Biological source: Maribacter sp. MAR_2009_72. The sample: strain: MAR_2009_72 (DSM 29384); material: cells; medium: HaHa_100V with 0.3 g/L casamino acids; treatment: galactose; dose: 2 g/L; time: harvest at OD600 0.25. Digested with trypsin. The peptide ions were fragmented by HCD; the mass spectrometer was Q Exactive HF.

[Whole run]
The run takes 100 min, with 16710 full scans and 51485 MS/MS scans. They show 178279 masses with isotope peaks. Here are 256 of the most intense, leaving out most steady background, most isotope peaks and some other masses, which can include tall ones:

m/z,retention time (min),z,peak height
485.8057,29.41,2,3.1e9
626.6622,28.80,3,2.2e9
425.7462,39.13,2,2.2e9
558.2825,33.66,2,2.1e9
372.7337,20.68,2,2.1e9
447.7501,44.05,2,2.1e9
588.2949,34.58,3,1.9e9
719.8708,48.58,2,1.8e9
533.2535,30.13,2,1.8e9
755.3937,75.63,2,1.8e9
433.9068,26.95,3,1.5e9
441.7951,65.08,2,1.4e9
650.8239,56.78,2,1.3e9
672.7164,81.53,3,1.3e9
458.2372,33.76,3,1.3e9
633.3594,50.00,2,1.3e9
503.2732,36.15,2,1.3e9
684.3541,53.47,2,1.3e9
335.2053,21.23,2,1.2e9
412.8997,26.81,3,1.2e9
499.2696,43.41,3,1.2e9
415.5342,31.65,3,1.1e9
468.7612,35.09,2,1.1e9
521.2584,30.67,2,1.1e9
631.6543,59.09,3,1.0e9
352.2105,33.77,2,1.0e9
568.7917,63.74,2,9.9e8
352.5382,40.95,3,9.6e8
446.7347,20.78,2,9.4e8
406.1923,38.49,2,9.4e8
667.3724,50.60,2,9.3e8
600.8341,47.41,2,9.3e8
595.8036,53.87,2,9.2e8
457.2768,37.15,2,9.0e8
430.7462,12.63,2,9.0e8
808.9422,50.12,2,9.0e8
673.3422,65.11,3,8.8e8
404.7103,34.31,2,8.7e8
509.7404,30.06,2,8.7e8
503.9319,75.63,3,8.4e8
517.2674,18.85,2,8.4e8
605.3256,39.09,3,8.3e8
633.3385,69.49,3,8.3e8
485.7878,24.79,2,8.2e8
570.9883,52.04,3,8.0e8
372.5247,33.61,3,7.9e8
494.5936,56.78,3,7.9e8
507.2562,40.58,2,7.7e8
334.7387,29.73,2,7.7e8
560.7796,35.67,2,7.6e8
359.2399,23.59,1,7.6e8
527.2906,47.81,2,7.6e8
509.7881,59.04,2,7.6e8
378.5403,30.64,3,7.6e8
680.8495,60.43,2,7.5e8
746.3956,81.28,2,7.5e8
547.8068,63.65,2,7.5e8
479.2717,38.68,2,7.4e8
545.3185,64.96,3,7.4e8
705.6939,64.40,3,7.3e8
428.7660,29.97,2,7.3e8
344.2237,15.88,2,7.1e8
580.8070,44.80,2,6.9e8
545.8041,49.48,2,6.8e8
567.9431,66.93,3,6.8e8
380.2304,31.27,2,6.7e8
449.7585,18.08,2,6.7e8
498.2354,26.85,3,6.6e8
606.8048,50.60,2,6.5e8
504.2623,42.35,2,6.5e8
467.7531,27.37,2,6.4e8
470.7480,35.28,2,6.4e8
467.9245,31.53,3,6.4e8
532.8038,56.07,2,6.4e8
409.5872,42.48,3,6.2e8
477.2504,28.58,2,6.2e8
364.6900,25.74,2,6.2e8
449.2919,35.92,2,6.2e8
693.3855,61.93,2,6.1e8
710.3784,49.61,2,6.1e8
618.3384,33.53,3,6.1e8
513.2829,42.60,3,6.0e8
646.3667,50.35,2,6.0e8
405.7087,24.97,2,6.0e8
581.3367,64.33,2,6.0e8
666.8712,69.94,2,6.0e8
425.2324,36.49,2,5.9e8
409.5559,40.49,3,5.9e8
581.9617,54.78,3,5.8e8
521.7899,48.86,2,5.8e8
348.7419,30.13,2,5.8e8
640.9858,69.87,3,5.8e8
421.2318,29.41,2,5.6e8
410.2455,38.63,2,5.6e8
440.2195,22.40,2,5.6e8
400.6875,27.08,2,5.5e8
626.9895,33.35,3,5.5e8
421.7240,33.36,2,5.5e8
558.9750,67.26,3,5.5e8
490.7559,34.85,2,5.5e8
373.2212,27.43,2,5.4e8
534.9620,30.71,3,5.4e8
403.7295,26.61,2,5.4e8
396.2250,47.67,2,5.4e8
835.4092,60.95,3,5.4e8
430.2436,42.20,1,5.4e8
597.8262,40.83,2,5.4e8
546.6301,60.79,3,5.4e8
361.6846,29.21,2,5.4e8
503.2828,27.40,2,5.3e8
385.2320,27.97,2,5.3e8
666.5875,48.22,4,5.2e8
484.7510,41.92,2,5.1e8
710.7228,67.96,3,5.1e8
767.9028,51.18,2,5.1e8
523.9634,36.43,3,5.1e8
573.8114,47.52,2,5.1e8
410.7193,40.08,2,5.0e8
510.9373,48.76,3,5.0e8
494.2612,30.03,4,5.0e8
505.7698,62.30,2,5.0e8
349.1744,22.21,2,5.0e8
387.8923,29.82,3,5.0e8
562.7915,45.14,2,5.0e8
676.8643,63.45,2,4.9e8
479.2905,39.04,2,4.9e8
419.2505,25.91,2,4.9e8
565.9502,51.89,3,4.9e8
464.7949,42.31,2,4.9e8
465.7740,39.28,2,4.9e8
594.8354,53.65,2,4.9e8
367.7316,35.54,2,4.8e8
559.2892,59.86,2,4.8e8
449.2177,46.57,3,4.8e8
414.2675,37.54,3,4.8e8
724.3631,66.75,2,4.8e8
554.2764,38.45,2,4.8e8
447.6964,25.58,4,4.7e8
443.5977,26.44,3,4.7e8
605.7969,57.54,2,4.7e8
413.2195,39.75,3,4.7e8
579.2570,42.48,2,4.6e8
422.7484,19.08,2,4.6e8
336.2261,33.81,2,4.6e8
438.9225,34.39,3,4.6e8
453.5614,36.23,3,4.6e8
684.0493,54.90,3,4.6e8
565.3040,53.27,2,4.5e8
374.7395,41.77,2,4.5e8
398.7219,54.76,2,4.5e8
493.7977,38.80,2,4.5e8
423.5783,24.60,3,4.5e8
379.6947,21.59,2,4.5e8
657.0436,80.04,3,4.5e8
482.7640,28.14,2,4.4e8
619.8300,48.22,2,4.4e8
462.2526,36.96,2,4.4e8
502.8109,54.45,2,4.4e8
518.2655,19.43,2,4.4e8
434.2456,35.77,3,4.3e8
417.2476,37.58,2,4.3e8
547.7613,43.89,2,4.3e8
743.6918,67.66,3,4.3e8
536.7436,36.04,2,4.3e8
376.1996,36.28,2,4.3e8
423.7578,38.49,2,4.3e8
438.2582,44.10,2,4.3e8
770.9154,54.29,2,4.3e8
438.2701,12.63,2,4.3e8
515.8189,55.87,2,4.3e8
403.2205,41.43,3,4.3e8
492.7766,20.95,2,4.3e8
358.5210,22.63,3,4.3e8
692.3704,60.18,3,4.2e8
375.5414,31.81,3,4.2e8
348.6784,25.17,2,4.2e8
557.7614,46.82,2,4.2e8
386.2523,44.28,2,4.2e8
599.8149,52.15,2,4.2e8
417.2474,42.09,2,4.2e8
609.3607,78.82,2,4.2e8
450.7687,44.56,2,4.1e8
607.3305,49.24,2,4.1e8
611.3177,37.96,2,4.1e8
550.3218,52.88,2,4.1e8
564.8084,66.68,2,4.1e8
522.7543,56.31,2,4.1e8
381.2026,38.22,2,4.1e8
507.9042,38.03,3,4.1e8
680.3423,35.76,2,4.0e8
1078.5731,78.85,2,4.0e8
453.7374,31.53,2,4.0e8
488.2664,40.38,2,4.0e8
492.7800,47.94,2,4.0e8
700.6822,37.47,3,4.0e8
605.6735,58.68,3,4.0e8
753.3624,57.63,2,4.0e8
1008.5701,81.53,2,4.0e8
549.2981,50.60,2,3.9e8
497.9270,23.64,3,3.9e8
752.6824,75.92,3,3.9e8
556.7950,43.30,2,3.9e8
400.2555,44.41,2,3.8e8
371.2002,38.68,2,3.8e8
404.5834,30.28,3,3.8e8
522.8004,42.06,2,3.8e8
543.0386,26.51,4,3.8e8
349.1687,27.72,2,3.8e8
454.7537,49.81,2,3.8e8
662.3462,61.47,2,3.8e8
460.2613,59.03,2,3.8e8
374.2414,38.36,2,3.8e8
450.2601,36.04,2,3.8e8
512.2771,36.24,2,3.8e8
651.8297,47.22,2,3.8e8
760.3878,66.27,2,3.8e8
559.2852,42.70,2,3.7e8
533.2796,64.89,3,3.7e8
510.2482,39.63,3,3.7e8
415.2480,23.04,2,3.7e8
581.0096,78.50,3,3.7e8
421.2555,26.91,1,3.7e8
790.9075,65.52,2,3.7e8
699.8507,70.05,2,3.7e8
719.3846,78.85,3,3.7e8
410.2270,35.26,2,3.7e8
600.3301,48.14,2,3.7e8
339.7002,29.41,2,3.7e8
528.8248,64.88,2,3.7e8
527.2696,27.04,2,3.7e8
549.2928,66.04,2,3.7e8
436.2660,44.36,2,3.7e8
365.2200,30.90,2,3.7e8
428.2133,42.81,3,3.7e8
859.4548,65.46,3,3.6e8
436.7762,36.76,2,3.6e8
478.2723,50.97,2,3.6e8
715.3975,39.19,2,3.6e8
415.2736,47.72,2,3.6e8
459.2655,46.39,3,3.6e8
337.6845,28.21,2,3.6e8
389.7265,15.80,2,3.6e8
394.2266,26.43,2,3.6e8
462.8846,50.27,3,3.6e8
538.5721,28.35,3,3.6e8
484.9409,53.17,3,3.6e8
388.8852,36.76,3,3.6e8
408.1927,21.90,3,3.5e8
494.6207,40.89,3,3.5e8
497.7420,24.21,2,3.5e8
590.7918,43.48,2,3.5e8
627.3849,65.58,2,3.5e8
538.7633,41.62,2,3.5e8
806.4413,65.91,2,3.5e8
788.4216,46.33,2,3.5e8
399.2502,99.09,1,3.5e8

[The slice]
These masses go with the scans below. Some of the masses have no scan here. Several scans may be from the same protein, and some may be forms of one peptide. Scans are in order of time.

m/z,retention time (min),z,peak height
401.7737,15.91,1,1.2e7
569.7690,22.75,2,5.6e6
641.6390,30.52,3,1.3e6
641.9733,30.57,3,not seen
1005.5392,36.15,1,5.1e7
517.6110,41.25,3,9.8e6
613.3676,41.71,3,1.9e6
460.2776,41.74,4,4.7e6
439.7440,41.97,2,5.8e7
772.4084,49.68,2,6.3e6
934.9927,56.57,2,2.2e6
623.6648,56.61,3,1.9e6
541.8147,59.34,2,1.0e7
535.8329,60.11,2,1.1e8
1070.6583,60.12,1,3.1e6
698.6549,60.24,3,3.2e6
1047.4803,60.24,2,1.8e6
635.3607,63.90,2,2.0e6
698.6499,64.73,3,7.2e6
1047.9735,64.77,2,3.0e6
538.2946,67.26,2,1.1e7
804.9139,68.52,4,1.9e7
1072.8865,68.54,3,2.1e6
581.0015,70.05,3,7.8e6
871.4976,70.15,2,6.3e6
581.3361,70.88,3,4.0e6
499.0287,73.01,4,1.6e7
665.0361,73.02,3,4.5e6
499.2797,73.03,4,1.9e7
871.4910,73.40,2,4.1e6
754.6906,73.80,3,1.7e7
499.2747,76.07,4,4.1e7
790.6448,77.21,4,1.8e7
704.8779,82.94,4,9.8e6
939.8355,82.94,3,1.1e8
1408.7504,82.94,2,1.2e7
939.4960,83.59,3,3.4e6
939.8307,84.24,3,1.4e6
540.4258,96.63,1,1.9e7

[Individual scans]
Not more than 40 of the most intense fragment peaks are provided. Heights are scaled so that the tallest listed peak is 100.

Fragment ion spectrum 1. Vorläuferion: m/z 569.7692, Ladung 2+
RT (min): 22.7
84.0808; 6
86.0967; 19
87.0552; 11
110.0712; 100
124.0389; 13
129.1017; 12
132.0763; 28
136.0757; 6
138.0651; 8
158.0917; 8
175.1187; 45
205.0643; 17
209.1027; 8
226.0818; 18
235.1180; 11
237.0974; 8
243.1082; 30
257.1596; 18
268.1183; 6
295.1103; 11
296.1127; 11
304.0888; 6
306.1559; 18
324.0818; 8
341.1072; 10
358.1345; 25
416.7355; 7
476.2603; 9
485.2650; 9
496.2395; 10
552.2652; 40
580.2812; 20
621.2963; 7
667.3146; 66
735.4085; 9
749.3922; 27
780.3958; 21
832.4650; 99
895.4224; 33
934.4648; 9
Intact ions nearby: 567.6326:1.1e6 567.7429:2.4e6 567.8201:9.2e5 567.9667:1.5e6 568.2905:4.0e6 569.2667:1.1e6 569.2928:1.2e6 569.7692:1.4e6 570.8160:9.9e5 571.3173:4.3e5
Peak labels:
175.12: y1
580.28: y6
667.31: y7
780.40: y8
895.42: y9
243.11: b2
358.13: b3
158.09: y1-NH3
226.08: b2-NH3
341.11: b3-NH3
87.06: a1
86.10: imm L/I
136.08: imm Y
Peptide call: NQDISGGAGYR via the M+1 peak (99%)

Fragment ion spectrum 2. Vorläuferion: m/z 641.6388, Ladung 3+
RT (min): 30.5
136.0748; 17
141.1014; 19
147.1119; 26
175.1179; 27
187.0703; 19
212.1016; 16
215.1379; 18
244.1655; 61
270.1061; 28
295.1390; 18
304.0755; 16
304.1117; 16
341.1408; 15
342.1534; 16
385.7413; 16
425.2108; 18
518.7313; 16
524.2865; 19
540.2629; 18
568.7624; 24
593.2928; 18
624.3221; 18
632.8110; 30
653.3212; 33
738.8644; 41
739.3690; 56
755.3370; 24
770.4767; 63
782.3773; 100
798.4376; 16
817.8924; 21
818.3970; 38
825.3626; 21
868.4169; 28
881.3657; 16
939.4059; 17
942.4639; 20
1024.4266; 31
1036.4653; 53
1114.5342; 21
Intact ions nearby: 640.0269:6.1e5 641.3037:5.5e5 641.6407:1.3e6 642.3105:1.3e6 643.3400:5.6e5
Peak labels:
175.12: y1
425.21: y3
524.29: y4
653.32: y5
825.36: y7
939.41: y8
1036.47: y9
518.73: y9^2+
738.86: y13^2+
782.38: y14^2+
817.89: y15^2+
868.42: y16^2+
187.07: b2
270.11: b3-H2O
341.14: b4-H2O
755.34: b8-H2O
540.26: b11-H2O^2+
212.10: internal-PN
136.07: imm Y
739.37: y13^2+ isotope
818.40: y15^2+ isotope
Peptide call: EGTASGNRIPNGDEVSYR via the M+1 peak (99%)

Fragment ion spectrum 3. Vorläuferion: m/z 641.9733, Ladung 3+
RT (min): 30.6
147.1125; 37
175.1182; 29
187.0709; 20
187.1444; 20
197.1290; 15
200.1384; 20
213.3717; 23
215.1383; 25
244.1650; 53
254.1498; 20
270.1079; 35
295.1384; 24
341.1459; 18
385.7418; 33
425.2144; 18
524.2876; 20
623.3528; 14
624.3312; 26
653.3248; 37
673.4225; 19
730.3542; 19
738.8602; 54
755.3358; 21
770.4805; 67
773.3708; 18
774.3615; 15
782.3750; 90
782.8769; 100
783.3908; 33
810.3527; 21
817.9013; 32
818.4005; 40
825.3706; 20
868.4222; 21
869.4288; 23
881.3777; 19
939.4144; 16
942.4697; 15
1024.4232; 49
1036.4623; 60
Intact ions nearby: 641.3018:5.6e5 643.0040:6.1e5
Peak labels:
175.12: y1
425.21: y3
524.29: y4
653.32: y5
825.37: y7
939.41: y8
1036.46: y9
738.86: y13^2+
782.38: y14^2+
817.90: y15^2+
868.42: y16^2+
187.07: b2
730.35: y13-NH3^2+
773.37: y14-H2O^2+
270.11: b3-H2O
341.15: b4-H2O
755.34: b8-H2O
782.88: y14^2+ isotope
818.40: y15^2+ isotope
Peptide call: EGTASGNRIPNGDEVSYR via the M+2 peak (99%)

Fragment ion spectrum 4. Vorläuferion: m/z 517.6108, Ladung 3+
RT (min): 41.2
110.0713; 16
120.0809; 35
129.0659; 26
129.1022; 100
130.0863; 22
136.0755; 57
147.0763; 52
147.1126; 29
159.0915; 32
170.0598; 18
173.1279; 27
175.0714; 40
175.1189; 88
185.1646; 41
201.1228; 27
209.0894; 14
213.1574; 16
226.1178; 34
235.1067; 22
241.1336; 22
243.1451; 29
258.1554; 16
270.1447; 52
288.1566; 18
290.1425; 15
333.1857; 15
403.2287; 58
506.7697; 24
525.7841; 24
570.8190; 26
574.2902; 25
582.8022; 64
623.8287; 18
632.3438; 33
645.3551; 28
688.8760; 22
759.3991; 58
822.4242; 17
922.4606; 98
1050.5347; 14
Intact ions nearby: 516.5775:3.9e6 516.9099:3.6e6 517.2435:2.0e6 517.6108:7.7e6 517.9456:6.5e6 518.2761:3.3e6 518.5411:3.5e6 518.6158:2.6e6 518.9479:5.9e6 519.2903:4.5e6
Peak labels:
175.12: y1
290.14: y2
403.23: y3
645.36: y5
759.40: y6
922.46: y7
525.78: y8^2+
582.80: y9^2+
632.34: y10^2+
688.88: y11^2+
175.07: b2
288.16: b3
574.29: y9-NH3^2+
623.83: y10-NH3^2+
270.14: b3-H2O
147.08: a2
173.13: internal-SL-CO
185.16: internal-LV-CO
201.12: internal-SL
213.16: internal-LV
243.15: internal-NK
136.08: imm Y
Peptide call: SSLVNKYNEIIDR (99%)

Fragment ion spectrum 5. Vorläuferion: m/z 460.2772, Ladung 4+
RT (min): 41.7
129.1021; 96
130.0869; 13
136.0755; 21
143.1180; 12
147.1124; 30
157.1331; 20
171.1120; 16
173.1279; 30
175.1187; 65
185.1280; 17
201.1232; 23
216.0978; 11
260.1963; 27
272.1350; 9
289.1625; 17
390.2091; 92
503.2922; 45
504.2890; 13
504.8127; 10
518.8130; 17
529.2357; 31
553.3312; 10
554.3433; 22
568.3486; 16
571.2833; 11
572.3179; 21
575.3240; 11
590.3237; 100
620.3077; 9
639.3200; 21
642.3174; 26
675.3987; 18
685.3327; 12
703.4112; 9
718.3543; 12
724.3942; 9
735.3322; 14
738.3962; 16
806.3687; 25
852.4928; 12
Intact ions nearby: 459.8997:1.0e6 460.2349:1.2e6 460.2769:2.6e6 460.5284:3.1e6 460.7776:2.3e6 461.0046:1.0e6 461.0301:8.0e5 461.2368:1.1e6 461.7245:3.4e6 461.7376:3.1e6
Peak labels:
175.12: y1
289.16: y2
390.21: y3
503.29: y4
590.32: y5
703.41: y6
171.11: b2
724.39: b7
852.49: b8
518.81: b10^2+
568.35: b11^2+
272.14: y2-NH3
572.32: y5-H2O
143.12: a2
157.13: internal-IA-CO
173.13: internal-IS-CO
185.13: internal-IA
201.12: internal-IS
216.10: internal-TN
Peptide call: LGVKPNDKIAVISLTNR (99%)

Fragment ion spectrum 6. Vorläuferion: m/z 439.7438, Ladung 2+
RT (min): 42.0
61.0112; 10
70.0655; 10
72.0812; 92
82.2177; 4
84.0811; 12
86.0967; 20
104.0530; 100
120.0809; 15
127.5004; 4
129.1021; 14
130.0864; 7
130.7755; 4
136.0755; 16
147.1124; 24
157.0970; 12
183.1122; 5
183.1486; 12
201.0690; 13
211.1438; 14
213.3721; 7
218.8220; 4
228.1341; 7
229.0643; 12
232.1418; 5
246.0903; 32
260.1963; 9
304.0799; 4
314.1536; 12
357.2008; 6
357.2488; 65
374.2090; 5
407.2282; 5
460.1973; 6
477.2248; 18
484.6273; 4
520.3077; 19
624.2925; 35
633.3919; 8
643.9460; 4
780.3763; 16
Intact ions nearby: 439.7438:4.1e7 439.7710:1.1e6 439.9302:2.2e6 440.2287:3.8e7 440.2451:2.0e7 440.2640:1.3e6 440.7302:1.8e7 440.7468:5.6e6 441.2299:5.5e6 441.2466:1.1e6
Peak labels:
147.11: y1
260.20: y2
357.25: y3
520.31: y4
633.39: y5
246.09: b2
129.10: y1-H2O
130.09: y1-NH3
229.06: b2-NH3
183.15: internal-PL-CO
211.14: internal-PL
228.13: internal-NI
374.21: internal-IYP
70.07: imm P
84.08: imm K-NH3
86.10: imm L/I
104.05: imm M
136.08: imm Y
Peptide call: MNIYPLK (99%)

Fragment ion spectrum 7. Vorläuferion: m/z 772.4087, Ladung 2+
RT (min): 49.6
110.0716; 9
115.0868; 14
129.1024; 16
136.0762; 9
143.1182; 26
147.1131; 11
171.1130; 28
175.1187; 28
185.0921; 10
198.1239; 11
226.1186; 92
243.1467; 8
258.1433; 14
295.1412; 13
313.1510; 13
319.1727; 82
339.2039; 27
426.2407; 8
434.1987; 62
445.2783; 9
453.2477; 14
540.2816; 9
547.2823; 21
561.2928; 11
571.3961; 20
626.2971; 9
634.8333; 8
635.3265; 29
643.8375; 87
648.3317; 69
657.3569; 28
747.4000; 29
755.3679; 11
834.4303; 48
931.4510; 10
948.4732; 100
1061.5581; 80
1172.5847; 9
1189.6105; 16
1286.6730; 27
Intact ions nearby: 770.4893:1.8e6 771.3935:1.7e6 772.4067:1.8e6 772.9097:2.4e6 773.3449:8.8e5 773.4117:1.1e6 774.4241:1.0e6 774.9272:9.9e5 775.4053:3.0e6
Peak labels:
175.12: y1
319.17: y3
434.20: y4
547.28: y5
648.33: y6
747.40: y7
834.43: y8
948.47: y9
1061.56: y10
1189.61: y11
1286.67: y12
643.84: y12^2+
171.11: b2
258.14: b3
931.45: y9-NH3
1172.58: y11-NH3
634.83: y12-H2O^2+
635.33: y12-NH3^2+
143.12: a2
185.09: internal-SP
198.12: internal-PQ-CO
226.12: internal-PQ
295.14: internal-SPQ-H2O
313.15: internal-SPQ
339.20: internal-PQL
453.25: internal-PQLN
Peptide call: GLSPQLNSVTLN[Deamidated]GSR (99%)

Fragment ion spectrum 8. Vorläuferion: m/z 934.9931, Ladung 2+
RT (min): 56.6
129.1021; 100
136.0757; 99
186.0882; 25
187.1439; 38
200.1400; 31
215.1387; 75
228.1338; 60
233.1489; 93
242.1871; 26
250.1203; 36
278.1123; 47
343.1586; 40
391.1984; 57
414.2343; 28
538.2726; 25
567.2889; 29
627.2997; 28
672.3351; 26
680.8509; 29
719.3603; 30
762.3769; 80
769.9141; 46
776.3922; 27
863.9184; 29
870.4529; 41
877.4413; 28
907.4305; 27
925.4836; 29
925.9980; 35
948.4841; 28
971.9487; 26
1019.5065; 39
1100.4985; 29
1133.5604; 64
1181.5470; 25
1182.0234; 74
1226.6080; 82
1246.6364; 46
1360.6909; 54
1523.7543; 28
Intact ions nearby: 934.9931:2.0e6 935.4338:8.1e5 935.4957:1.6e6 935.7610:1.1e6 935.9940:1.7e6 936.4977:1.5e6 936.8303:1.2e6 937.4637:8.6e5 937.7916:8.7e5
Peak labels:
233.15: y2
242.19: b2
776.39: b6
877.44: b7
948.48: b8
1019.51: b9
1133.56: b10
567.29: b10^2+
1246.64: b11
1360.69: b12
680.85: b12^2+
1523.75: b13
762.38: b13^2+
215.14: y2-H2O
672.34: b12-NH3^2+
926.00: prec-H2O^2+
186.09: internal-AN
200.14: internal-NI-CO
228.13: internal-NI
250.12: internal-YN-CO
278.11: internal-YN
391.20: internal-INY
136.08: imm Y
Peptide call: LKEYNQTAANINYLTL (99%)

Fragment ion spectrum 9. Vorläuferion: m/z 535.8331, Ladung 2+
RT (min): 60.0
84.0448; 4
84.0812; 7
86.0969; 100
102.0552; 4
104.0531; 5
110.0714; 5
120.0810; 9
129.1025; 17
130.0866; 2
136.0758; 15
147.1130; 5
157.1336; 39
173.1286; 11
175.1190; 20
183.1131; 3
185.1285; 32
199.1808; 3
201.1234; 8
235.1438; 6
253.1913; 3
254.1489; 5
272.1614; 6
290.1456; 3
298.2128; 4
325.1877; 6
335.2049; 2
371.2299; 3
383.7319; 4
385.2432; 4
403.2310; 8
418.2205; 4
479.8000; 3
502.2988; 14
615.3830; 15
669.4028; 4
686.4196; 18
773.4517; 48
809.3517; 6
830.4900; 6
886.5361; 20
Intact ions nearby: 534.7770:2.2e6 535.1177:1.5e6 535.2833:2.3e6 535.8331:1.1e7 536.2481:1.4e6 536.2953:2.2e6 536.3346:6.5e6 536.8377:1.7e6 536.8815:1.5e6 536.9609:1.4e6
Peak labels:
175.12: y1
290.15: y2
403.23: y3
502.30: y4
615.38: y5
686.42: y6
773.45: y7
886.54: y8
185.13: b2
298.21: b3
385.24: b4
157.13: a2
173.13: internal-IS-CO
183.11: internal-IS-H2O
201.12: internal-IS
254.15: internal-ISA-H2O
272.16: internal-ISA
371.23: internal-SALV
86.10: imm L/I
Peptide call: ALISALVLDR (99%)

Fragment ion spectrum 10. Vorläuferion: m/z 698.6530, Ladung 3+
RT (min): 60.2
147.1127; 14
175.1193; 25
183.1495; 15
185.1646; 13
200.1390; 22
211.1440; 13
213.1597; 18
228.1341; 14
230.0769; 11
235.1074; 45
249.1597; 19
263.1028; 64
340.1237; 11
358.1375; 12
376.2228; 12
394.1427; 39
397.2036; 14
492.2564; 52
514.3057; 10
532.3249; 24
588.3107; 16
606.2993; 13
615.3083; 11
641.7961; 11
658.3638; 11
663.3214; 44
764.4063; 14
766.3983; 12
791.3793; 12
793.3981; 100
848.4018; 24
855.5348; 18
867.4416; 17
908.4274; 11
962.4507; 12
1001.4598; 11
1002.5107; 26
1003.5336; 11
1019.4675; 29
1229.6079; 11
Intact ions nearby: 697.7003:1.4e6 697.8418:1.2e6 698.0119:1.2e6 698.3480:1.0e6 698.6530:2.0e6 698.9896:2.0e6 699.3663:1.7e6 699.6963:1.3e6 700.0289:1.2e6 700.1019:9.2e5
Peak labels:
175.12: y1
492.26: y4
606.30: y5
663.32: y6
791.38: y7
848.40: y8
962.45: y9
1019.47: y10
1229.61: y12
615.31: y12^2+
263.10: b2
394.14: b3
235.11: a2
183.15: internal-PL-CO
211.14: internal-PL
230.08: internal-GGD
358.14: internal-QGGD
Peptide call: DFMIQGGDPLGNGQGNPGYR via the M+1 peak (90%); alternatively DFMIQ[Deamidated]GGDPLGNGQGNPGYR (10%)

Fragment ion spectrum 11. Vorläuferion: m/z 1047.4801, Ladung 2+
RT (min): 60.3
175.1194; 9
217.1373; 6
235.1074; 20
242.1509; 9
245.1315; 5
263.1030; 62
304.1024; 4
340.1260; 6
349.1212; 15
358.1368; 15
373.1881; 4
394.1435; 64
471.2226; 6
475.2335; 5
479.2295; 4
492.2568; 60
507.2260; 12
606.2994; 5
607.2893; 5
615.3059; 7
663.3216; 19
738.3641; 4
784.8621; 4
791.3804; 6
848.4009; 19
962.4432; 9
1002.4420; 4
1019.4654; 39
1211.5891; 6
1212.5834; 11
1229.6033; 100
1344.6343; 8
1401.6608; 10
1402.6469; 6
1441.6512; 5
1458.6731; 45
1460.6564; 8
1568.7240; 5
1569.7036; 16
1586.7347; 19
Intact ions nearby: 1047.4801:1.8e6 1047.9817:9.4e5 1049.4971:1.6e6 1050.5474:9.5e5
Peak labels:
175.12: y1
492.26: y4
606.30: y5
663.32: y6
791.38: y7
848.40: y8
962.44: y9
1019.47: y10
1229.60: y12
615.31: y12^2+
1344.63: y13
1401.66: y14
1458.67: y15
1586.73: y16
263.10: b2
394.14: b3
507.23: b4
475.23: y4-NH3
1002.44: y10-NH3
1212.58: y12-NH3
1441.65: y15-NH3
1568.72: y16-H2O
1569.70: y16-NH3
784.86: y16-H2O^2+
235.11: a2
479.23: a4
217.14: internal-MI-CO
242.15: internal-IQ
245.13: internal-MI
358.14: internal-QGGD
373.19: internal-MIQ
Peptide call: DFMIQGGDPLGNGQGNPGYR via the M+1 peak (99%)

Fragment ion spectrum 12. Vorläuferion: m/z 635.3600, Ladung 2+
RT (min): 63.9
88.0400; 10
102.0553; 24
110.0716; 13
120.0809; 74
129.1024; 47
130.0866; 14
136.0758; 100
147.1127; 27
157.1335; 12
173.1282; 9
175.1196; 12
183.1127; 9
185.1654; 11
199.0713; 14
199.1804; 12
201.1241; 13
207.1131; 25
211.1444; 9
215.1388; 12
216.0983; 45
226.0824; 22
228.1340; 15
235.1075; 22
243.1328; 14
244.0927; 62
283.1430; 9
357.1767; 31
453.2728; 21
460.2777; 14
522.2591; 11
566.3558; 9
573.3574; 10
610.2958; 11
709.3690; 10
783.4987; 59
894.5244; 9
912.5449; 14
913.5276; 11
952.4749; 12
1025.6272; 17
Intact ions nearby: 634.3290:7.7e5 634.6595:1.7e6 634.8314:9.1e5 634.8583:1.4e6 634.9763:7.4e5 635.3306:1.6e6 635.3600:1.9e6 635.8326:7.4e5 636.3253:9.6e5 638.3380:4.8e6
Peak labels:
147.11: y1
460.28: y4
573.36: y5
783.50: y7
912.54: y8
1025.63: y9
244.09: b2
357.18: b3
129.10: y1-H2O
130.09: y1-NH3
201.12: y2-NH3
894.52: y8-H2O
226.08: b2-H2O
216.10: a2
453.27: internal-LEPL
566.36: internal-PLIEL
102.06: imm E
Peptide call: NELEPLIELAK via the M+1 peak (99%)

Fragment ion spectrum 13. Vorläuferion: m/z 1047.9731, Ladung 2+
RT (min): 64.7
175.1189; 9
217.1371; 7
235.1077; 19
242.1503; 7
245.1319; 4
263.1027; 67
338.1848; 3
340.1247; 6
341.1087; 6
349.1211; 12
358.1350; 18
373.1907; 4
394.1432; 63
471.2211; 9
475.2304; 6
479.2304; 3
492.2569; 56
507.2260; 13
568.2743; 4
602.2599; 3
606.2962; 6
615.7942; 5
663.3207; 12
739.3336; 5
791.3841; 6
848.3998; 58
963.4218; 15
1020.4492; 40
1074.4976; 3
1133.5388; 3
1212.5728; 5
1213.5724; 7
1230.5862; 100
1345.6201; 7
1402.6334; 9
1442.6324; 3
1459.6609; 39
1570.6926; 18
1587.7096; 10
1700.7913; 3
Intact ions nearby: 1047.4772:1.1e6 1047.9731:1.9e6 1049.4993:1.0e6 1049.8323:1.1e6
Peak labels:
175.12: y1
338.18: y2
492.26: y4
606.30: y5
663.32: y6
791.38: y7
848.40: y8
963.42: y9
1020.45: y10
1133.54: y11
1230.59: y12
615.79: y12^2+
1345.62: y13
1402.63: y14
1459.66: y15
1587.71: y16
1700.79: y17
263.10: b2
394.14: b3
507.23: b4
1074.50: b10
475.23: y4-NH3
1213.57: y12-NH3
1442.63: y15-NH3
1570.69: y16-NH3
235.11: a2
479.23: a4
217.14: internal-MI-CO
242.15: internal-IQ
245.13: internal-MI
358.14: internal-QGGD
373.19: internal-MIQ
568.27: internal-PLGN[Deamidated]GQ
Peptide call: DFMIQGGDPLGN[Deamidated]GQGNPGYR via the M+1 peak (90%)

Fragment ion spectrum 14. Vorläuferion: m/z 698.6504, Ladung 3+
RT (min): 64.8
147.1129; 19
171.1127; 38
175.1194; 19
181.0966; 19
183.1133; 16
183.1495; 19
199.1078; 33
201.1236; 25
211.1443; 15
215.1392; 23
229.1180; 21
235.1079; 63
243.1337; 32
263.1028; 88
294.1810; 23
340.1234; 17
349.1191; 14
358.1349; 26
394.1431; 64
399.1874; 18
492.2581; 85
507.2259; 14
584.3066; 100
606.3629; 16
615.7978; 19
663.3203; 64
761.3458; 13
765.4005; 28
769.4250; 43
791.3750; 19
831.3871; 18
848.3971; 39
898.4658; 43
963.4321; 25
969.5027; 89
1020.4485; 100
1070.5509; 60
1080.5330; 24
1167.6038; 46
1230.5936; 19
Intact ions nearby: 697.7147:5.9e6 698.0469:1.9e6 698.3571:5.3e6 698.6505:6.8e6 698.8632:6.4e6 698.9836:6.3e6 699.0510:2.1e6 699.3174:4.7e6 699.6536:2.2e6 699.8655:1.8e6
Peak labels:
175.12: y1
492.26: y4
663.32: y6
791.38: y7
848.40: y8
963.43: y9
1020.45: y10
1230.59: y12
615.80: y12^2+
263.10: b2
394.14: b3
507.23: b4
831.39: y8-NH3
235.11: a2
171.11: internal-LG
183.15: internal-PL-CO
211.14: internal-PL
358.13: internal-QGGD
Peptide call: DFMIQGGDPLGN[Deamidated]GQGNPGYR (99%)

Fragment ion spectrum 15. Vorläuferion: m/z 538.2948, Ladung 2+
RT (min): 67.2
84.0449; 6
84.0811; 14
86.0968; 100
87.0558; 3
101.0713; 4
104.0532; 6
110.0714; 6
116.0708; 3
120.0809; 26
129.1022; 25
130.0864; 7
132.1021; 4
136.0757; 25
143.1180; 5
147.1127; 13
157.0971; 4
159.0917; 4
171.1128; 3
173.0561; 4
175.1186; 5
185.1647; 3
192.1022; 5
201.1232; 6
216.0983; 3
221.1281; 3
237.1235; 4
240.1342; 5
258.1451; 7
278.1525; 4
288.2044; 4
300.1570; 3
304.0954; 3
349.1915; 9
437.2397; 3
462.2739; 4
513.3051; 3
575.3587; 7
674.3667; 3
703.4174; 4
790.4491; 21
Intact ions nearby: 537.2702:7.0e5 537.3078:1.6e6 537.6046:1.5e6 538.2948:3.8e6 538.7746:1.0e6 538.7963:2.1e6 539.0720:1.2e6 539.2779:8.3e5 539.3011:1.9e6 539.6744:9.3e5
Peak labels:
147.11: y1
278.15: y2
349.19: y3
462.27: y4
575.36: y5
703.42: y6
790.45: y7
173.06: b2
129.10: y1-H2O
130.09: y1-NH3
258.15: a3
143.12: internal-GI-CO
171.11: internal-GI
201.12: internal-IS
216.10: internal-SQ
84.04: imm Q-NH3
84.08: imm K-NH3
86.10: imm L/I
101.07: imm Q
104.05: imm M
Peptide call: N[Deamidated]GISQLLAMK (98%)

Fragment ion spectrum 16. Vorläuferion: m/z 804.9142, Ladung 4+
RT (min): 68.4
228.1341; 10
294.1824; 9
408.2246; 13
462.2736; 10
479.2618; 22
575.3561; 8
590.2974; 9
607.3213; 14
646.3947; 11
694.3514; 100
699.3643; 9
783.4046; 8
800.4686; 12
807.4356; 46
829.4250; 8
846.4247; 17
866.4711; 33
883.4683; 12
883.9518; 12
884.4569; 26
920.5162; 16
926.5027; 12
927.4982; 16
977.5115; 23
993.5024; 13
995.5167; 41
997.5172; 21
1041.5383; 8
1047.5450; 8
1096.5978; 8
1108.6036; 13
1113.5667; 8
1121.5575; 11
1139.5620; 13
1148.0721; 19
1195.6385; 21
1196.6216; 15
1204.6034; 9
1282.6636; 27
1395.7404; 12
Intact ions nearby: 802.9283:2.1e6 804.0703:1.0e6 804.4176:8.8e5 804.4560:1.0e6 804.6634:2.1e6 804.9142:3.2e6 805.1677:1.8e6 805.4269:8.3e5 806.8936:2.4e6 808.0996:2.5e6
Peak labels:
294.18: y2
408.22: y3
479.26: y4
607.32: y5
694.35: y6
807.44: y7
920.52: y8
883.47: y16^2+
1047.55: y19^2+
699.36: b6
846.42: b7
993.50: b8
1121.56: b9
1148.07: b20^2+
1204.60: b21^2+
590.30: y5-NH3
829.43: b7-NH3
1139.56: b20-NH3^2+
228.13: internal-NL
Peptide call: VKLDNEFFQTNLLDKEGSSELLSQANFK via the M+2 peak (90%)

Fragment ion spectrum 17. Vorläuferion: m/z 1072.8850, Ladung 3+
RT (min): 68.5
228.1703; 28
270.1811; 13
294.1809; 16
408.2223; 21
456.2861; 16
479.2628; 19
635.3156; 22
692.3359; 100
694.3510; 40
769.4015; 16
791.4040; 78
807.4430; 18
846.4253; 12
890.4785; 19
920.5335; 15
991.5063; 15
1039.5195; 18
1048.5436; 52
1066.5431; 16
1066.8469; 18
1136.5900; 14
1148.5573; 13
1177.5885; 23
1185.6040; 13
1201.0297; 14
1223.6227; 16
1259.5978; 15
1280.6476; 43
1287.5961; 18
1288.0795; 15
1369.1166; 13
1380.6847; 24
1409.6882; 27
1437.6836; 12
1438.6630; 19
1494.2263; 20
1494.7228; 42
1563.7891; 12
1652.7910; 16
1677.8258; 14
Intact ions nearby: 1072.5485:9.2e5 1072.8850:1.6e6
Peak labels:
294.18: y2
408.22: y3
479.26: y4
694.35: y6
807.44: y7
920.53: y8
1136.59: y10
1223.62: y11
1280.65: y12
1409.69: y13
769.40: y14^2+
1652.79: y15
1185.60: y21^2+
1380.68: y24^2+
1494.72: y26^2+
228.17: b2
456.29: b4
846.43: b7
1563.79: b13
1148.56: b20^2+
1039.52: y19-NH3^2+
1066.54: prec-H2O^3+
1066.85: prec-NH3^3+
Peptide call: VKLDNEFFQTN[Deamidated]LLDKEGSSELLSQANFK via the M+1 peak (45%); alternatively VKLDNEFFQTNLLDKEGSSELLSQANFK via the M+2 peak (35%); alternatively VKLDNEFFQ[Deamidated]TNLLDKEGSSELLSQANFK via the M+1 peak (10%)

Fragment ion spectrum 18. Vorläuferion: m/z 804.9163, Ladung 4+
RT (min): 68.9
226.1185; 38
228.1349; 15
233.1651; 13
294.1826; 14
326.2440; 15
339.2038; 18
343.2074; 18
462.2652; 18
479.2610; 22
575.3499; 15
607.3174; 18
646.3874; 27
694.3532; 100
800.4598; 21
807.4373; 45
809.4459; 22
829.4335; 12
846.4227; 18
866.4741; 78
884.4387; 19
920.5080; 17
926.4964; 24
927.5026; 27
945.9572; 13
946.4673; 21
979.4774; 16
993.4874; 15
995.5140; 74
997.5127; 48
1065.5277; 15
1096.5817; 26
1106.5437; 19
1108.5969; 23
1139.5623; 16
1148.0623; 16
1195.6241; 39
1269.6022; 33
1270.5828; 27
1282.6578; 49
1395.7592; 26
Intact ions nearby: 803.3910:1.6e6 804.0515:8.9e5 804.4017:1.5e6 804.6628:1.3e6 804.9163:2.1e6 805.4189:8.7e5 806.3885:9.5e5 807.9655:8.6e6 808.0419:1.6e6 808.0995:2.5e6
Peak labels:
294.18: y2
479.26: y4
607.32: y5
694.35: y6
807.44: y7
920.51: y8
846.42: b7
993.49: b8
1148.06: b20^2+
1139.56: b20-NH3^2+
Peptide call: VKLDNEFFQTNLLDKEGSSELLSQANFK via the M+2 peak (85%)

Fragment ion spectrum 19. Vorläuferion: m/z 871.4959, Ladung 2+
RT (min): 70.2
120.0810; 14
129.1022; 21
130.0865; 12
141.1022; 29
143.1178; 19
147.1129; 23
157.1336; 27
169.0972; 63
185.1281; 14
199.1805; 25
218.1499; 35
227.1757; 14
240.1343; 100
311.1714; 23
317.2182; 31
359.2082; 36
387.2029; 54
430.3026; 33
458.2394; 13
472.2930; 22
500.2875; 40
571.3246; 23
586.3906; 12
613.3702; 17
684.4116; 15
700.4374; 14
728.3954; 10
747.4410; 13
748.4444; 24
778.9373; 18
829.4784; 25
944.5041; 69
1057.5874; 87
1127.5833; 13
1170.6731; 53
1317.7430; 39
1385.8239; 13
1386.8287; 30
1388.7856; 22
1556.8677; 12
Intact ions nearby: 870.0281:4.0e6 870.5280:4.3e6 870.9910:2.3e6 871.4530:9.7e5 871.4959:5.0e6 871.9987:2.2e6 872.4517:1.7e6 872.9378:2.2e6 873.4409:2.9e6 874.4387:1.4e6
Peak labels:
147.11: y1
218.15: y2
317.22: y3
430.30: y4
586.39: y6
700.44: y7
829.48: y8
944.50: y9
1057.59: y10
1170.67: y11
1317.74: y12
1388.79: y13
1556.87: y15
778.94: y15^2+
185.13: b2
571.32: b6
684.41: b7
129.10: y1-H2O
130.09: y1-NH3
157.13: a2
141.10: internal-PA-CO
169.10: internal-PA
199.18: internal-LL-CO
227.18: internal-LL
240.13: internal-PAA
387.20: internal-PAAF
500.29: internal-PAAFL
613.37: internal-PAAFLL
120.08: imm F
Peptide call: AIPAAFLLDENGVIVAK via the M+1 peak (99%)

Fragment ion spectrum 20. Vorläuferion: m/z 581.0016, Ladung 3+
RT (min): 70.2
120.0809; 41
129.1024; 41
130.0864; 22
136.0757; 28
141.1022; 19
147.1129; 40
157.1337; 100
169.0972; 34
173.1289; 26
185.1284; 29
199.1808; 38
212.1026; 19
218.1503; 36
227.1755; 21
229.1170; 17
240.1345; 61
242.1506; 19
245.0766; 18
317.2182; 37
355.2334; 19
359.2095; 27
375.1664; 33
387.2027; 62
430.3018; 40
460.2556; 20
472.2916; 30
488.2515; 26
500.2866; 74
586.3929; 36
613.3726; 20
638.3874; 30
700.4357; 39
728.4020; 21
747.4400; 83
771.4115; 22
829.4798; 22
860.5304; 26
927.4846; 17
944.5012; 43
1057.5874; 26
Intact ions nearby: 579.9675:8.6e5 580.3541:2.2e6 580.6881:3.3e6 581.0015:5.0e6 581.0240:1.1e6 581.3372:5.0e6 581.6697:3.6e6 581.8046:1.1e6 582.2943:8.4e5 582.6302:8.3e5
Peak labels:
147.11: y1
218.15: y2
317.22: y3
430.30: y4
586.39: y6
700.44: y7
829.48: y8
944.50: y9
1057.59: y10
185.13: b2
129.10: y1-H2O
130.09: y1-NH3
927.48: y9-NH3
157.13: a2
240.13: internal-PAA
387.20: internal-PAAF
500.29: internal-PAAFL
613.37: internal-PAAFLL
120.08: imm F
Peptide call: AIPAAFLLDENGVIVAK (99%)

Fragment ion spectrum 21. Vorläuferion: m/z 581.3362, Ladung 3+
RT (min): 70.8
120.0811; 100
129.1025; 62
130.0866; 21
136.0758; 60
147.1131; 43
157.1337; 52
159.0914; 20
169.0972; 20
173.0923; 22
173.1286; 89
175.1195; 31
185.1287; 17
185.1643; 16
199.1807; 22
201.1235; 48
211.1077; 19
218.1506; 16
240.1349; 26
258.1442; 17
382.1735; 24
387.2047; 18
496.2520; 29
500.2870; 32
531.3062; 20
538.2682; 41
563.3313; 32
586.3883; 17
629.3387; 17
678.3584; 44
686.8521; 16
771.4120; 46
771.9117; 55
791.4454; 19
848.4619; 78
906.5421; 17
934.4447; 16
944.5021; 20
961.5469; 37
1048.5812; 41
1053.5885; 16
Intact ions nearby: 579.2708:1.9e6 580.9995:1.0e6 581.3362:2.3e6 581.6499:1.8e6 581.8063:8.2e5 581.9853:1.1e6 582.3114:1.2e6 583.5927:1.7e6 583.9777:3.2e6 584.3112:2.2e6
Peak labels:
147.11: y1
218.15: y2
586.39: y6
944.50: y9
185.13: b2
129.10: y1-H2O
130.09: y1-NH3
201.12: y2-NH3
157.13: a2
240.13: internal-PAA
387.20: internal-PAAF
500.29: internal-PAAFL
120.08: imm F
Peptide call: AIPAAFLLDENGVIVAK via the M+1 peak (90%)

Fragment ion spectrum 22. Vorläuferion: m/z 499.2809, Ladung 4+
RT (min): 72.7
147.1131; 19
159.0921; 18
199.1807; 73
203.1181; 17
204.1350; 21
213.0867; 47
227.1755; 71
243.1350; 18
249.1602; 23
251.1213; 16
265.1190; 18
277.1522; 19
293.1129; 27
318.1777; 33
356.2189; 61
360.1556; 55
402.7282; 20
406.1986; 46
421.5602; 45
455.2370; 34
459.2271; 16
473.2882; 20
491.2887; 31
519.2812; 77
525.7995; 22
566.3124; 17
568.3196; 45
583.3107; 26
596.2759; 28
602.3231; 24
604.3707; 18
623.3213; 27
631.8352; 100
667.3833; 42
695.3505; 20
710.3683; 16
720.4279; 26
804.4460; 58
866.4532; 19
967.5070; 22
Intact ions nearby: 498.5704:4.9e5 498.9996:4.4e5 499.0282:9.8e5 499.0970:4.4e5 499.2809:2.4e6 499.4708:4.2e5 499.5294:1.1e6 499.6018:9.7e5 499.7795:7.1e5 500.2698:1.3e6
Peak labels:
147.11: y1
204.14: y2
318.18: y3
455.24: y4
568.32: y5
667.38: y6
804.45: y7
402.73: y7^2+
525.80: y9^2+
583.31: y10^2+
631.84: y11^2+
421.56: y11^3+
227.18: b2
356.22: b3
519.28: b4
623.32: y11-NH3^2+
199.18: a2
491.29: a4
213.09: internal-PD
243.14: internal-LE
265.12: internal-EY-CO
293.11: internal-EY
360.16: internal-PDF
406.20: internal-LEY
459.23: internal-VPDF
695.35: internal-PDFVHV
Peptide call: LLEYIVPDFVHVLHNGK via the M+1 peak (99%)

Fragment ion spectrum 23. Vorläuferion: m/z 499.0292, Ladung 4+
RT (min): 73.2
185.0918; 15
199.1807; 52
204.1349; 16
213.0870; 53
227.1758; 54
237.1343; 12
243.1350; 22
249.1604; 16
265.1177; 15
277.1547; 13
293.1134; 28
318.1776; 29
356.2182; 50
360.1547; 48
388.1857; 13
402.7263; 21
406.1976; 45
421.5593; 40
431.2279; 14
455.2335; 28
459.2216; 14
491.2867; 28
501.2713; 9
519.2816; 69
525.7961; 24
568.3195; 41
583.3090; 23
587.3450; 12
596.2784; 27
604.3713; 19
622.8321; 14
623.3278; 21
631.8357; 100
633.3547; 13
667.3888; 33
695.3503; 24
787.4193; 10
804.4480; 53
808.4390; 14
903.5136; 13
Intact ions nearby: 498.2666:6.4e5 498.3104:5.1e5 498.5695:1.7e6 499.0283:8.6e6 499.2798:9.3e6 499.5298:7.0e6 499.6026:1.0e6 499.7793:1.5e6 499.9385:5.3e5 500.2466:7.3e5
Peak labels:
204.13: y2
318.18: y3
455.23: y4
568.32: y5
667.39: y6
804.45: y7
402.73: y7^2+
903.51: y8
525.80: y9^2+
583.31: y10^2+
631.84: y11^2+
421.56: y11^3+
227.18: b2
356.22: b3
519.28: b4
787.42: y7-NH3
622.83: y11-H2O^2+
623.33: y11-NH3^2+
501.27: b4-H2O
199.18: a2
491.29: a4
185.09: internal-PD-CO
213.09: internal-PD
237.13: internal-VH
243.14: internal-LE
249.16: internal-YI-CO
265.12: internal-EY-CO
277.15: internal-YI
293.11: internal-EY
360.15: internal-PDF
388.19: internal-LEY-H2O
406.20: internal-LEY
459.22: internal-VPDF
596.28: internal-PDFVH
695.35: internal-PDFVHV
Peptide call: LLEYIVPDFVHVLHNGK (99%)

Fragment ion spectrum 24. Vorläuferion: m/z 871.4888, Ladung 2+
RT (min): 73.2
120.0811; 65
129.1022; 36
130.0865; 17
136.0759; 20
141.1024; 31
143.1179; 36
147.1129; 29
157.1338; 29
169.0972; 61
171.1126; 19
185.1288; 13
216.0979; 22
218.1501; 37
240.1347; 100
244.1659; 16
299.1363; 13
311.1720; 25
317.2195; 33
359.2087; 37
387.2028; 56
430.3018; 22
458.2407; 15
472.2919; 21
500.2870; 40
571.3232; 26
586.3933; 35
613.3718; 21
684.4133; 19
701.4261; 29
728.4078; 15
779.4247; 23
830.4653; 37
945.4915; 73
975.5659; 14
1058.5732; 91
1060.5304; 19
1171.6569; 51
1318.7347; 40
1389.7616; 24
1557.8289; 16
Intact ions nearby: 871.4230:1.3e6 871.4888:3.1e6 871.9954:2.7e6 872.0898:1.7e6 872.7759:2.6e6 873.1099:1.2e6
Relative to scan 20, the neutral mass is about 0.98 Da heavier. Recurring here: that scan's b2, y1, y2, y3, y4 and y6. Shifted by that mass: that scan's y7 to 701.43, y8 to 830.47, y9 to 945.49, y10 to 1058.57.
Peak labels:
147.11: y1
218.15: y2
317.22: y3
430.30: y4
586.39: y6
701.43: y7
830.47: y8
945.49: y9
1058.57: y10
1171.66: y11
1318.73: y12
1389.76: y13
779.42: y15^2+
185.13: b2
571.32: b6
684.41: b7
129.10: y1-H2O
130.09: y1-NH3
157.13: a2
141.10: internal-PA-CO
143.12: internal-VA-CO
169.10: internal-PA
171.11: internal-VA
240.13: internal-PAA
387.20: internal-PAAF
500.29: internal-PAAFL
613.37: internal-PAAFLL
120.08: imm F
Peptide call: AIPAAFLLDEN[Deamidated]GVIVAK (99%)

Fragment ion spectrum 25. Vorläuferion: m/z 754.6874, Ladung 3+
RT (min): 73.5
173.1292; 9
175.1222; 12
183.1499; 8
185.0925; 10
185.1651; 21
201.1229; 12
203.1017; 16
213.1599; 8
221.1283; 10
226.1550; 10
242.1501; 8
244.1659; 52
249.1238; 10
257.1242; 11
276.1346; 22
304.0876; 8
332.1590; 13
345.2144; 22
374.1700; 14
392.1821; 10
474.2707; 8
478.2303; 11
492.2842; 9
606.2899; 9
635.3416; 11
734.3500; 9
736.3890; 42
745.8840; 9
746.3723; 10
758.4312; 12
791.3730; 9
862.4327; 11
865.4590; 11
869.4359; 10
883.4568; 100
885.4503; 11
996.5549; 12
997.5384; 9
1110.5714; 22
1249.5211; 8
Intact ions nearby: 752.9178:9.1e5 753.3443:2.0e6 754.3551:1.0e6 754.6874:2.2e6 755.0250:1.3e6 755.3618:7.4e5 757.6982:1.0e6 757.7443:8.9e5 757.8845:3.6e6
Peak labels: no ion series assigned
Peptide call: unassigned

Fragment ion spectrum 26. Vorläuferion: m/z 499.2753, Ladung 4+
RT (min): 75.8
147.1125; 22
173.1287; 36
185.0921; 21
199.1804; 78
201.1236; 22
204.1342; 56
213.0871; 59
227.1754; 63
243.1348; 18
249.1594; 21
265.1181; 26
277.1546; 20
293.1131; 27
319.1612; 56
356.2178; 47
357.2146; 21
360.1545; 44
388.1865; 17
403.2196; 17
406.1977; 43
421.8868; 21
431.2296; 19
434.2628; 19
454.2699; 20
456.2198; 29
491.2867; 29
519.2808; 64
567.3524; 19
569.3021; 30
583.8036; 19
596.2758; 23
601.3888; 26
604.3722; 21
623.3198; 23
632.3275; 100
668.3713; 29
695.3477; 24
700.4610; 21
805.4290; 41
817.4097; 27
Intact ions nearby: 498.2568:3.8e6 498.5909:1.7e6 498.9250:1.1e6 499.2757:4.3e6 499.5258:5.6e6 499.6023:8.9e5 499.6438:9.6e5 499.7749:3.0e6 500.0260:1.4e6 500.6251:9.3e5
Compared with scan 23, this peptide measures about 0.98 Da heavier. Shared peaks include scan 23's b2, b3, b4 and y2. Shifted by that mass: scan 23's y3 to 319.16, y4 to 456.22, y5 to 569.30, y6 to 668.37, y7 to 805.43.
Peak labels:
147.11: y1
204.13: y2
319.16: y3
456.22: y4
569.30: y5
668.37: y6
805.43: y7
403.22: y7^2+
583.80: y10^2+
632.33: y11^2+
421.89: y11^3+
227.18: b2
356.22: b3
519.28: b4
623.32: y11-H2O^2+
199.18: a2
491.29: a4
185.09: internal-PD-CO
213.09: internal-PD
243.13: internal-LE
249.16: internal-YI-CO
265.12: internal-EY-CO
277.15: internal-YI
293.11: internal-EY
360.15: internal-PDF
388.19: internal-LEY-H2O
406.20: internal-LEY
695.35: internal-PDFVHV
Peptide call: LLEYIVPDFVHVLHN[Deamidated]GK (99%)

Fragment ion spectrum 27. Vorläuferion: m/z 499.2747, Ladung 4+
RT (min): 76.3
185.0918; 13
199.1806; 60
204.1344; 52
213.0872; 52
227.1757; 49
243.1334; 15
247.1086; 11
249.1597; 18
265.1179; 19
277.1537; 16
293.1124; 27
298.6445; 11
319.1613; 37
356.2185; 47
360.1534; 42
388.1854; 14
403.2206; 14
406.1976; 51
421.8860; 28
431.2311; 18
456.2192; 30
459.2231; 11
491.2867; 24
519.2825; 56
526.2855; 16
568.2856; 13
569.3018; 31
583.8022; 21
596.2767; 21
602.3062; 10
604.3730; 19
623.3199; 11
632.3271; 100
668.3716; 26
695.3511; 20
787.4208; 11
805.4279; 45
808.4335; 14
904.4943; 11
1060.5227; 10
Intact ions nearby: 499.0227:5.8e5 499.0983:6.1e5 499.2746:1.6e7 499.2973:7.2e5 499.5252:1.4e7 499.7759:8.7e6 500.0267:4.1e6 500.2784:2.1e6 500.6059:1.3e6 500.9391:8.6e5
Same precursor as scan 26. The peaks in common include that scan's y4, y5, y6, y7, y7^2+, y10^2+, y11^2+ and y11^3+.
Peak labels:
204.13: y2
319.16: y3
456.22: y4
569.30: y5
668.37: y6
805.43: y7
403.22: y7^2+
904.49: y8
526.29: y9^2+
583.80: y10^2+
632.33: y11^2+
421.89: y11^3+
227.18: b2
356.22: b3
519.28: b4
623.32: y11-H2O^2+
199.18: a2
491.29: a4
185.09: internal-PD-CO
213.09: internal-PD
243.13: internal-LE
249.16: internal-YI-CO
265.12: internal-EY-CO
277.15: internal-YI
293.11: internal-EY
360.15: internal-PDF
388.19: internal-LEY-H2O
406.20: internal-LEY
459.22: internal-VPDF
695.35: internal-PDFVHV
Peptide call: LLEYIVPDFVHVLHN[Deamidated]GK (99%)

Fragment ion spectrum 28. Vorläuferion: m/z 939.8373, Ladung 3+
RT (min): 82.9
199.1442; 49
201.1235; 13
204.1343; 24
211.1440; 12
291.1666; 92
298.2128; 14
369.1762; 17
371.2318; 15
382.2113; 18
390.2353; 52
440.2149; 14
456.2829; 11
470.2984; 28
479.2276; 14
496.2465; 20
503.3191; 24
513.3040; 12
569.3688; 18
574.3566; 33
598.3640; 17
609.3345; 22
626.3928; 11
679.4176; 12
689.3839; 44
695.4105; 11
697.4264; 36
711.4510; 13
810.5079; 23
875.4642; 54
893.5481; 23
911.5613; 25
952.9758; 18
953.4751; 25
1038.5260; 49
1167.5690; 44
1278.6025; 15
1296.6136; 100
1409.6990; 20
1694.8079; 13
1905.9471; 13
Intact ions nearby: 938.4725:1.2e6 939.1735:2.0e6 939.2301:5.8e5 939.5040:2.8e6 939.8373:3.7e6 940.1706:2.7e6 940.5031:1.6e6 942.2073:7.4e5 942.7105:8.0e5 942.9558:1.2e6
Peak labels:
204.13: y2
291.17: y3
390.24: y4
503.32: y5
574.36: y6
689.38: y7
875.46: y8
1038.53: y9
1167.57: y10
1296.61: y11
1409.70: y12
1694.81: y15
952.98: y17^2+
199.14: b2
298.21: b3
456.28: b5
569.37: b6
626.39: b7
697.43: b8
810.51: b9
911.56: b10
1278.60: y11-H2O
679.42: b8-H2O
893.55: b10-H2O
201.12: internal-VT
211.14: internal-PI
371.23: internal-VTGL
382.21: internal-PIGN
609.33: internal-PIGNNI
953.48: y17^2+ isotope
Peptide call: VVVTGLGALTPIGNNIEEYWDALVSGK via the M+2 peak (99%)

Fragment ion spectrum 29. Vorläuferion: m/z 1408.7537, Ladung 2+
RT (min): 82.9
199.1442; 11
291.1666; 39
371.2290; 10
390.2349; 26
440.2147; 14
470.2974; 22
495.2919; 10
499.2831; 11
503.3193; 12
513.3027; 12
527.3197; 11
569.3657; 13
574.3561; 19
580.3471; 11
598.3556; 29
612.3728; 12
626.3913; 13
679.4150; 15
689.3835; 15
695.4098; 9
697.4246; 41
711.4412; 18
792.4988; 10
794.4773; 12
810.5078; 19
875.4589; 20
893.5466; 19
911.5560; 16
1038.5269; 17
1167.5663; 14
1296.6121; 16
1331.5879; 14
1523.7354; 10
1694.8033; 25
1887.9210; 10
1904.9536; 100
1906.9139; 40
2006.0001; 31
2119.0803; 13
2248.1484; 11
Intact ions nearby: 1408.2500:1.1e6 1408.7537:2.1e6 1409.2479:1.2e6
Peak labels:
291.17: y3
390.23: y4
503.32: y5
574.36: y6
689.38: y7
875.46: y8
1038.53: y9
1167.57: y10
1296.61: y11
1523.74: y13
1694.80: y15
1904.95: y17
2006.00: y18
2119.08: y19
199.14: b2
569.37: b6
626.39: b7
697.42: b8
810.51: b9
911.56: b10
1887.92: y17-NH3
679.42: b8-H2O
792.50: b9-H2O
893.55: b10-H2O
371.23: internal-VTGL
Peptide call: VVVTGLGALTPIGNNIEEYWDALVSGK via the M+1 peak (99%)

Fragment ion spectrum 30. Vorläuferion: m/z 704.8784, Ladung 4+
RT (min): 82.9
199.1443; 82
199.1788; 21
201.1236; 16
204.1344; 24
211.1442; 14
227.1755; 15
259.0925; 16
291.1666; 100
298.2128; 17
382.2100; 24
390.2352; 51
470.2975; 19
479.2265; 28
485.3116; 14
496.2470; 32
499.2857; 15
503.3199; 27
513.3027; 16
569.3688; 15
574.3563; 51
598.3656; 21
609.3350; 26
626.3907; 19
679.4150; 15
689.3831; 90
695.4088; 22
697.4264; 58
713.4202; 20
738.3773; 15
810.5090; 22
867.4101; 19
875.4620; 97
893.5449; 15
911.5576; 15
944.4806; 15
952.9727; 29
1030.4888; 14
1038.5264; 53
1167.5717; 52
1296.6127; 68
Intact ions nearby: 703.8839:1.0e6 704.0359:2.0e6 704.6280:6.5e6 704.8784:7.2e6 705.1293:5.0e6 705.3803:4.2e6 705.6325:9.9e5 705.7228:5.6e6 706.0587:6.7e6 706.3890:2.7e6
Peak labels:
204.13: y2
291.17: y3
390.24: y4
503.32: y5
574.36: y6
689.38: y7
875.46: y8
1038.53: y9
1167.57: y10
1296.61: y11
952.97: y17^2+
199.14: b2
298.21: b3
569.37: b6
626.39: b7
697.43: b8
810.51: b9
911.56: b10
485.31: y5-H2O
679.42: b8-H2O
893.54: b10-H2O
201.12: internal-VT
211.14: internal-PI
259.09: internal-EE
382.21: internal-PIGN
609.34: internal-PIGNNI
Peptide call: VVVTGLGALTPIGNNIEEYWDALVSGK via the M+1 peak (98%)

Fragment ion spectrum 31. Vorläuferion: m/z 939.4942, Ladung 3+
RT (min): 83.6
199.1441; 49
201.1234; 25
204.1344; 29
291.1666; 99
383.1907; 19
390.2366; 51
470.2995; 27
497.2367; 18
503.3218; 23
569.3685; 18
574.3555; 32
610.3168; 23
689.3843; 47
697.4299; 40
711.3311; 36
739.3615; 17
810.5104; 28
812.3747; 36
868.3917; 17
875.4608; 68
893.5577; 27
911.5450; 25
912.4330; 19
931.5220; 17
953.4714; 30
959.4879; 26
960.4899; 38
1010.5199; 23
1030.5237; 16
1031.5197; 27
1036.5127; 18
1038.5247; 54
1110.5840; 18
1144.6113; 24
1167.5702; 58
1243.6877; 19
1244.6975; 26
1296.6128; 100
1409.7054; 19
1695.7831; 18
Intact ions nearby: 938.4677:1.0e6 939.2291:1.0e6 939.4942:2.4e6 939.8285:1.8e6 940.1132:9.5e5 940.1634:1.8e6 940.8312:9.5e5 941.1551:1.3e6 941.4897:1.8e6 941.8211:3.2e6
Peak labels:
204.13: y2
291.17: y3
390.24: y4
503.32: y5
574.36: y6
689.38: y7
875.46: y8
1038.52: y9
1167.57: y10
1296.61: y11
1409.71: y12
1695.78: y15
953.47: y17^2+
199.14: b2
569.37: b6
697.43: b8
810.51: b9
911.55: b10
893.56: b10-H2O
201.12: internal-VT
383.19: internal-PIGN[Deamidated]
497.24: internal-PIGN[Deamidated]N
610.32: internal-PIGN[Deamidated]NI
Peptide call: VVVTGLGALTPIGN[Deamidated]NIEEYWDALVSGK (50%); alternatively VVVTGLGALTPIGNN[Deamidated]IEEYWDALVSGK (45%)

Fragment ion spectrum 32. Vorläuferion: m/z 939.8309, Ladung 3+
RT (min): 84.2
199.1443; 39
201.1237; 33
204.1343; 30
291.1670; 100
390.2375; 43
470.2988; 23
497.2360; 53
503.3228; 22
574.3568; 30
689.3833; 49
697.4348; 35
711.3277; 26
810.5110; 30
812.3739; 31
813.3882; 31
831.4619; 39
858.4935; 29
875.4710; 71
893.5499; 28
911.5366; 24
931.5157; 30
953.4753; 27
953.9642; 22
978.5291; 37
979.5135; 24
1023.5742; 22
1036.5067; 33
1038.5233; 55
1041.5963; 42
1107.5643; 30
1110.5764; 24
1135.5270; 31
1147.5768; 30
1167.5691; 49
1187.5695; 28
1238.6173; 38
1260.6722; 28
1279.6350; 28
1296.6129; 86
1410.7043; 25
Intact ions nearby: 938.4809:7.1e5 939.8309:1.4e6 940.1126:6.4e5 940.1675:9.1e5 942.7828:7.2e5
Peak labels:
204.13: y2
291.17: y3
390.24: y4
503.32: y5
574.36: y6
689.38: y7
875.47: y8
1038.52: y9
1167.57: y10
1296.61: y11
953.48: y17^2+
199.14: b2
810.51: b9
893.55: b10-H2O
201.12: internal-VT
497.24: internal-PIGN[Deamidated]N
Peptide call: VVVTGLGALTPIGN[Deamidated]NIEEYWDALVSGK via the M+1 peak (45%); alternatively VVVTGLGALTPIGNN[Deamidated]IEEYWDALVSGK via the M+1 peak (40%)

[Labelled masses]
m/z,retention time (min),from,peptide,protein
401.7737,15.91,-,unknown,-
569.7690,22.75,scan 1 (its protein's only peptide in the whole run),NQDISGGAGYR via the M+1 peak,Lipocalin-like domain-containing protein (A0ABY0UAN9) (rests on one peptide)
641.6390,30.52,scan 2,EGTASGNRIPNGDEVSYR via the M+1 peak,-
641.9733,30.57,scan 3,EGTASGNRIPNGDEVSYR via the M+2 peak,-
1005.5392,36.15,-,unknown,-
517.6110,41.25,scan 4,SSLVNKYNEIIDR,-
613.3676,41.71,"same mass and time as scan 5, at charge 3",LGVKPNDKIAVISLTNR,-
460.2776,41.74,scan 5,LGVKPNDKIAVISLTNR,-
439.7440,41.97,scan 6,MNIYPLK,-
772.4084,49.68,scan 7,GLSPQLNSVTLN[Deamidated]GSR,-
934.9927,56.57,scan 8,LKEYNQTAANINYLTL,-
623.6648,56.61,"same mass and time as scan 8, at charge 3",LKEYNQTAANINYLTL,-
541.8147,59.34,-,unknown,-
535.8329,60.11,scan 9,ALISALVLDR,Peroxiredoxin (A0A1H4SU95)
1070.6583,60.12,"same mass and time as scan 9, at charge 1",ALISALVLDR,Peroxiredoxin (A0A1H4SU95)
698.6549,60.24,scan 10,DFMIQGGDPLGNGQGNPGYR via the M+1 peak,-
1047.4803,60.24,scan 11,DFMIQGGDPLGNGQGNPGYR via the M+1 peak,-
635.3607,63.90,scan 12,NELEPLIELAK via the M+1 peak,-
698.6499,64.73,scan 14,DFMIQGGDPLGN[Deamidated]GQGNPGYR,-
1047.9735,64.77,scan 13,DFMIQGGDPLGN[Deamidated]GQGNPGYR via the M+1 peak,-
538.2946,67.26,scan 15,N[Deamidated]GISQLLAMK,-
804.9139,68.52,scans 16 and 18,VKLDNEFFQTNLLDKEGSSELLSQANFK via the M+2 peak,-
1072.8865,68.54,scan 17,VKLDNEFFQTN[Deamidated]LLDKEGSSELLSQANFK via the M+1 peak (uncertain),-
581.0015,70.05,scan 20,AIPAAFLLDENGVIVAK,Peroxiredoxin (A0A1H4SU95)
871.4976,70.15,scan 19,AIPAAFLLDENGVIVAK via the M+1 peak,Peroxiredoxin (A0A1H4SU95)
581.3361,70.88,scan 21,AIPAAFLLDENGVIVAK via the M+1 peak,Peroxiredoxin (A0A1H4SU95)
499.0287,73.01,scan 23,LLEYIVPDFVHVLHNGK,-
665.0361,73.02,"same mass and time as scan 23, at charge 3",LLEYIVPDFVHVLHNGK,-
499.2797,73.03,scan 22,LLEYIVPDFVHVLHNGK via the M+1 peak,-
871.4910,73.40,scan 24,AIPAAFLLDEN[Deamidated]GVIVAK,Peroxiredoxin (A0A1H4SU95)
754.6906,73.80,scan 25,unknown,-
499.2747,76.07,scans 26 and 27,LLEYIVPDFVHVLHN[Deamidated]GK,-
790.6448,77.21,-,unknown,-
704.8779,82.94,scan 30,VVVTGLGALTPIGNNIEEYWDALVSGK via the M+1 peak,-
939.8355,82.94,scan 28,VVVTGLGALTPIGNNIEEYWDALVSGK via the M+2 peak,-
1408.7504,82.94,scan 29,VVVTGLGALTPIGNNIEEYWDALVSGK via the M+1 peak,-
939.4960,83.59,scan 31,VVVTGLGALTPIGN[Deamidated]NIEEYWDALVSGK (site uncertain),-
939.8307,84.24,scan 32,VVVTGLGALTPIGN[Deamidated]NIEEYWDALVSGK via the M+1 peak (uncertain),-
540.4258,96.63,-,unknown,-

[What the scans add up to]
- Scans 9, 19, 20, 21 and 24: 2 peptides of Peroxiredoxin (SAMN05192540_3272, A0A1H4SU95, Maribacter dokdonensis). These scans cover residues 176-185 and 340-356 of its 372 residues.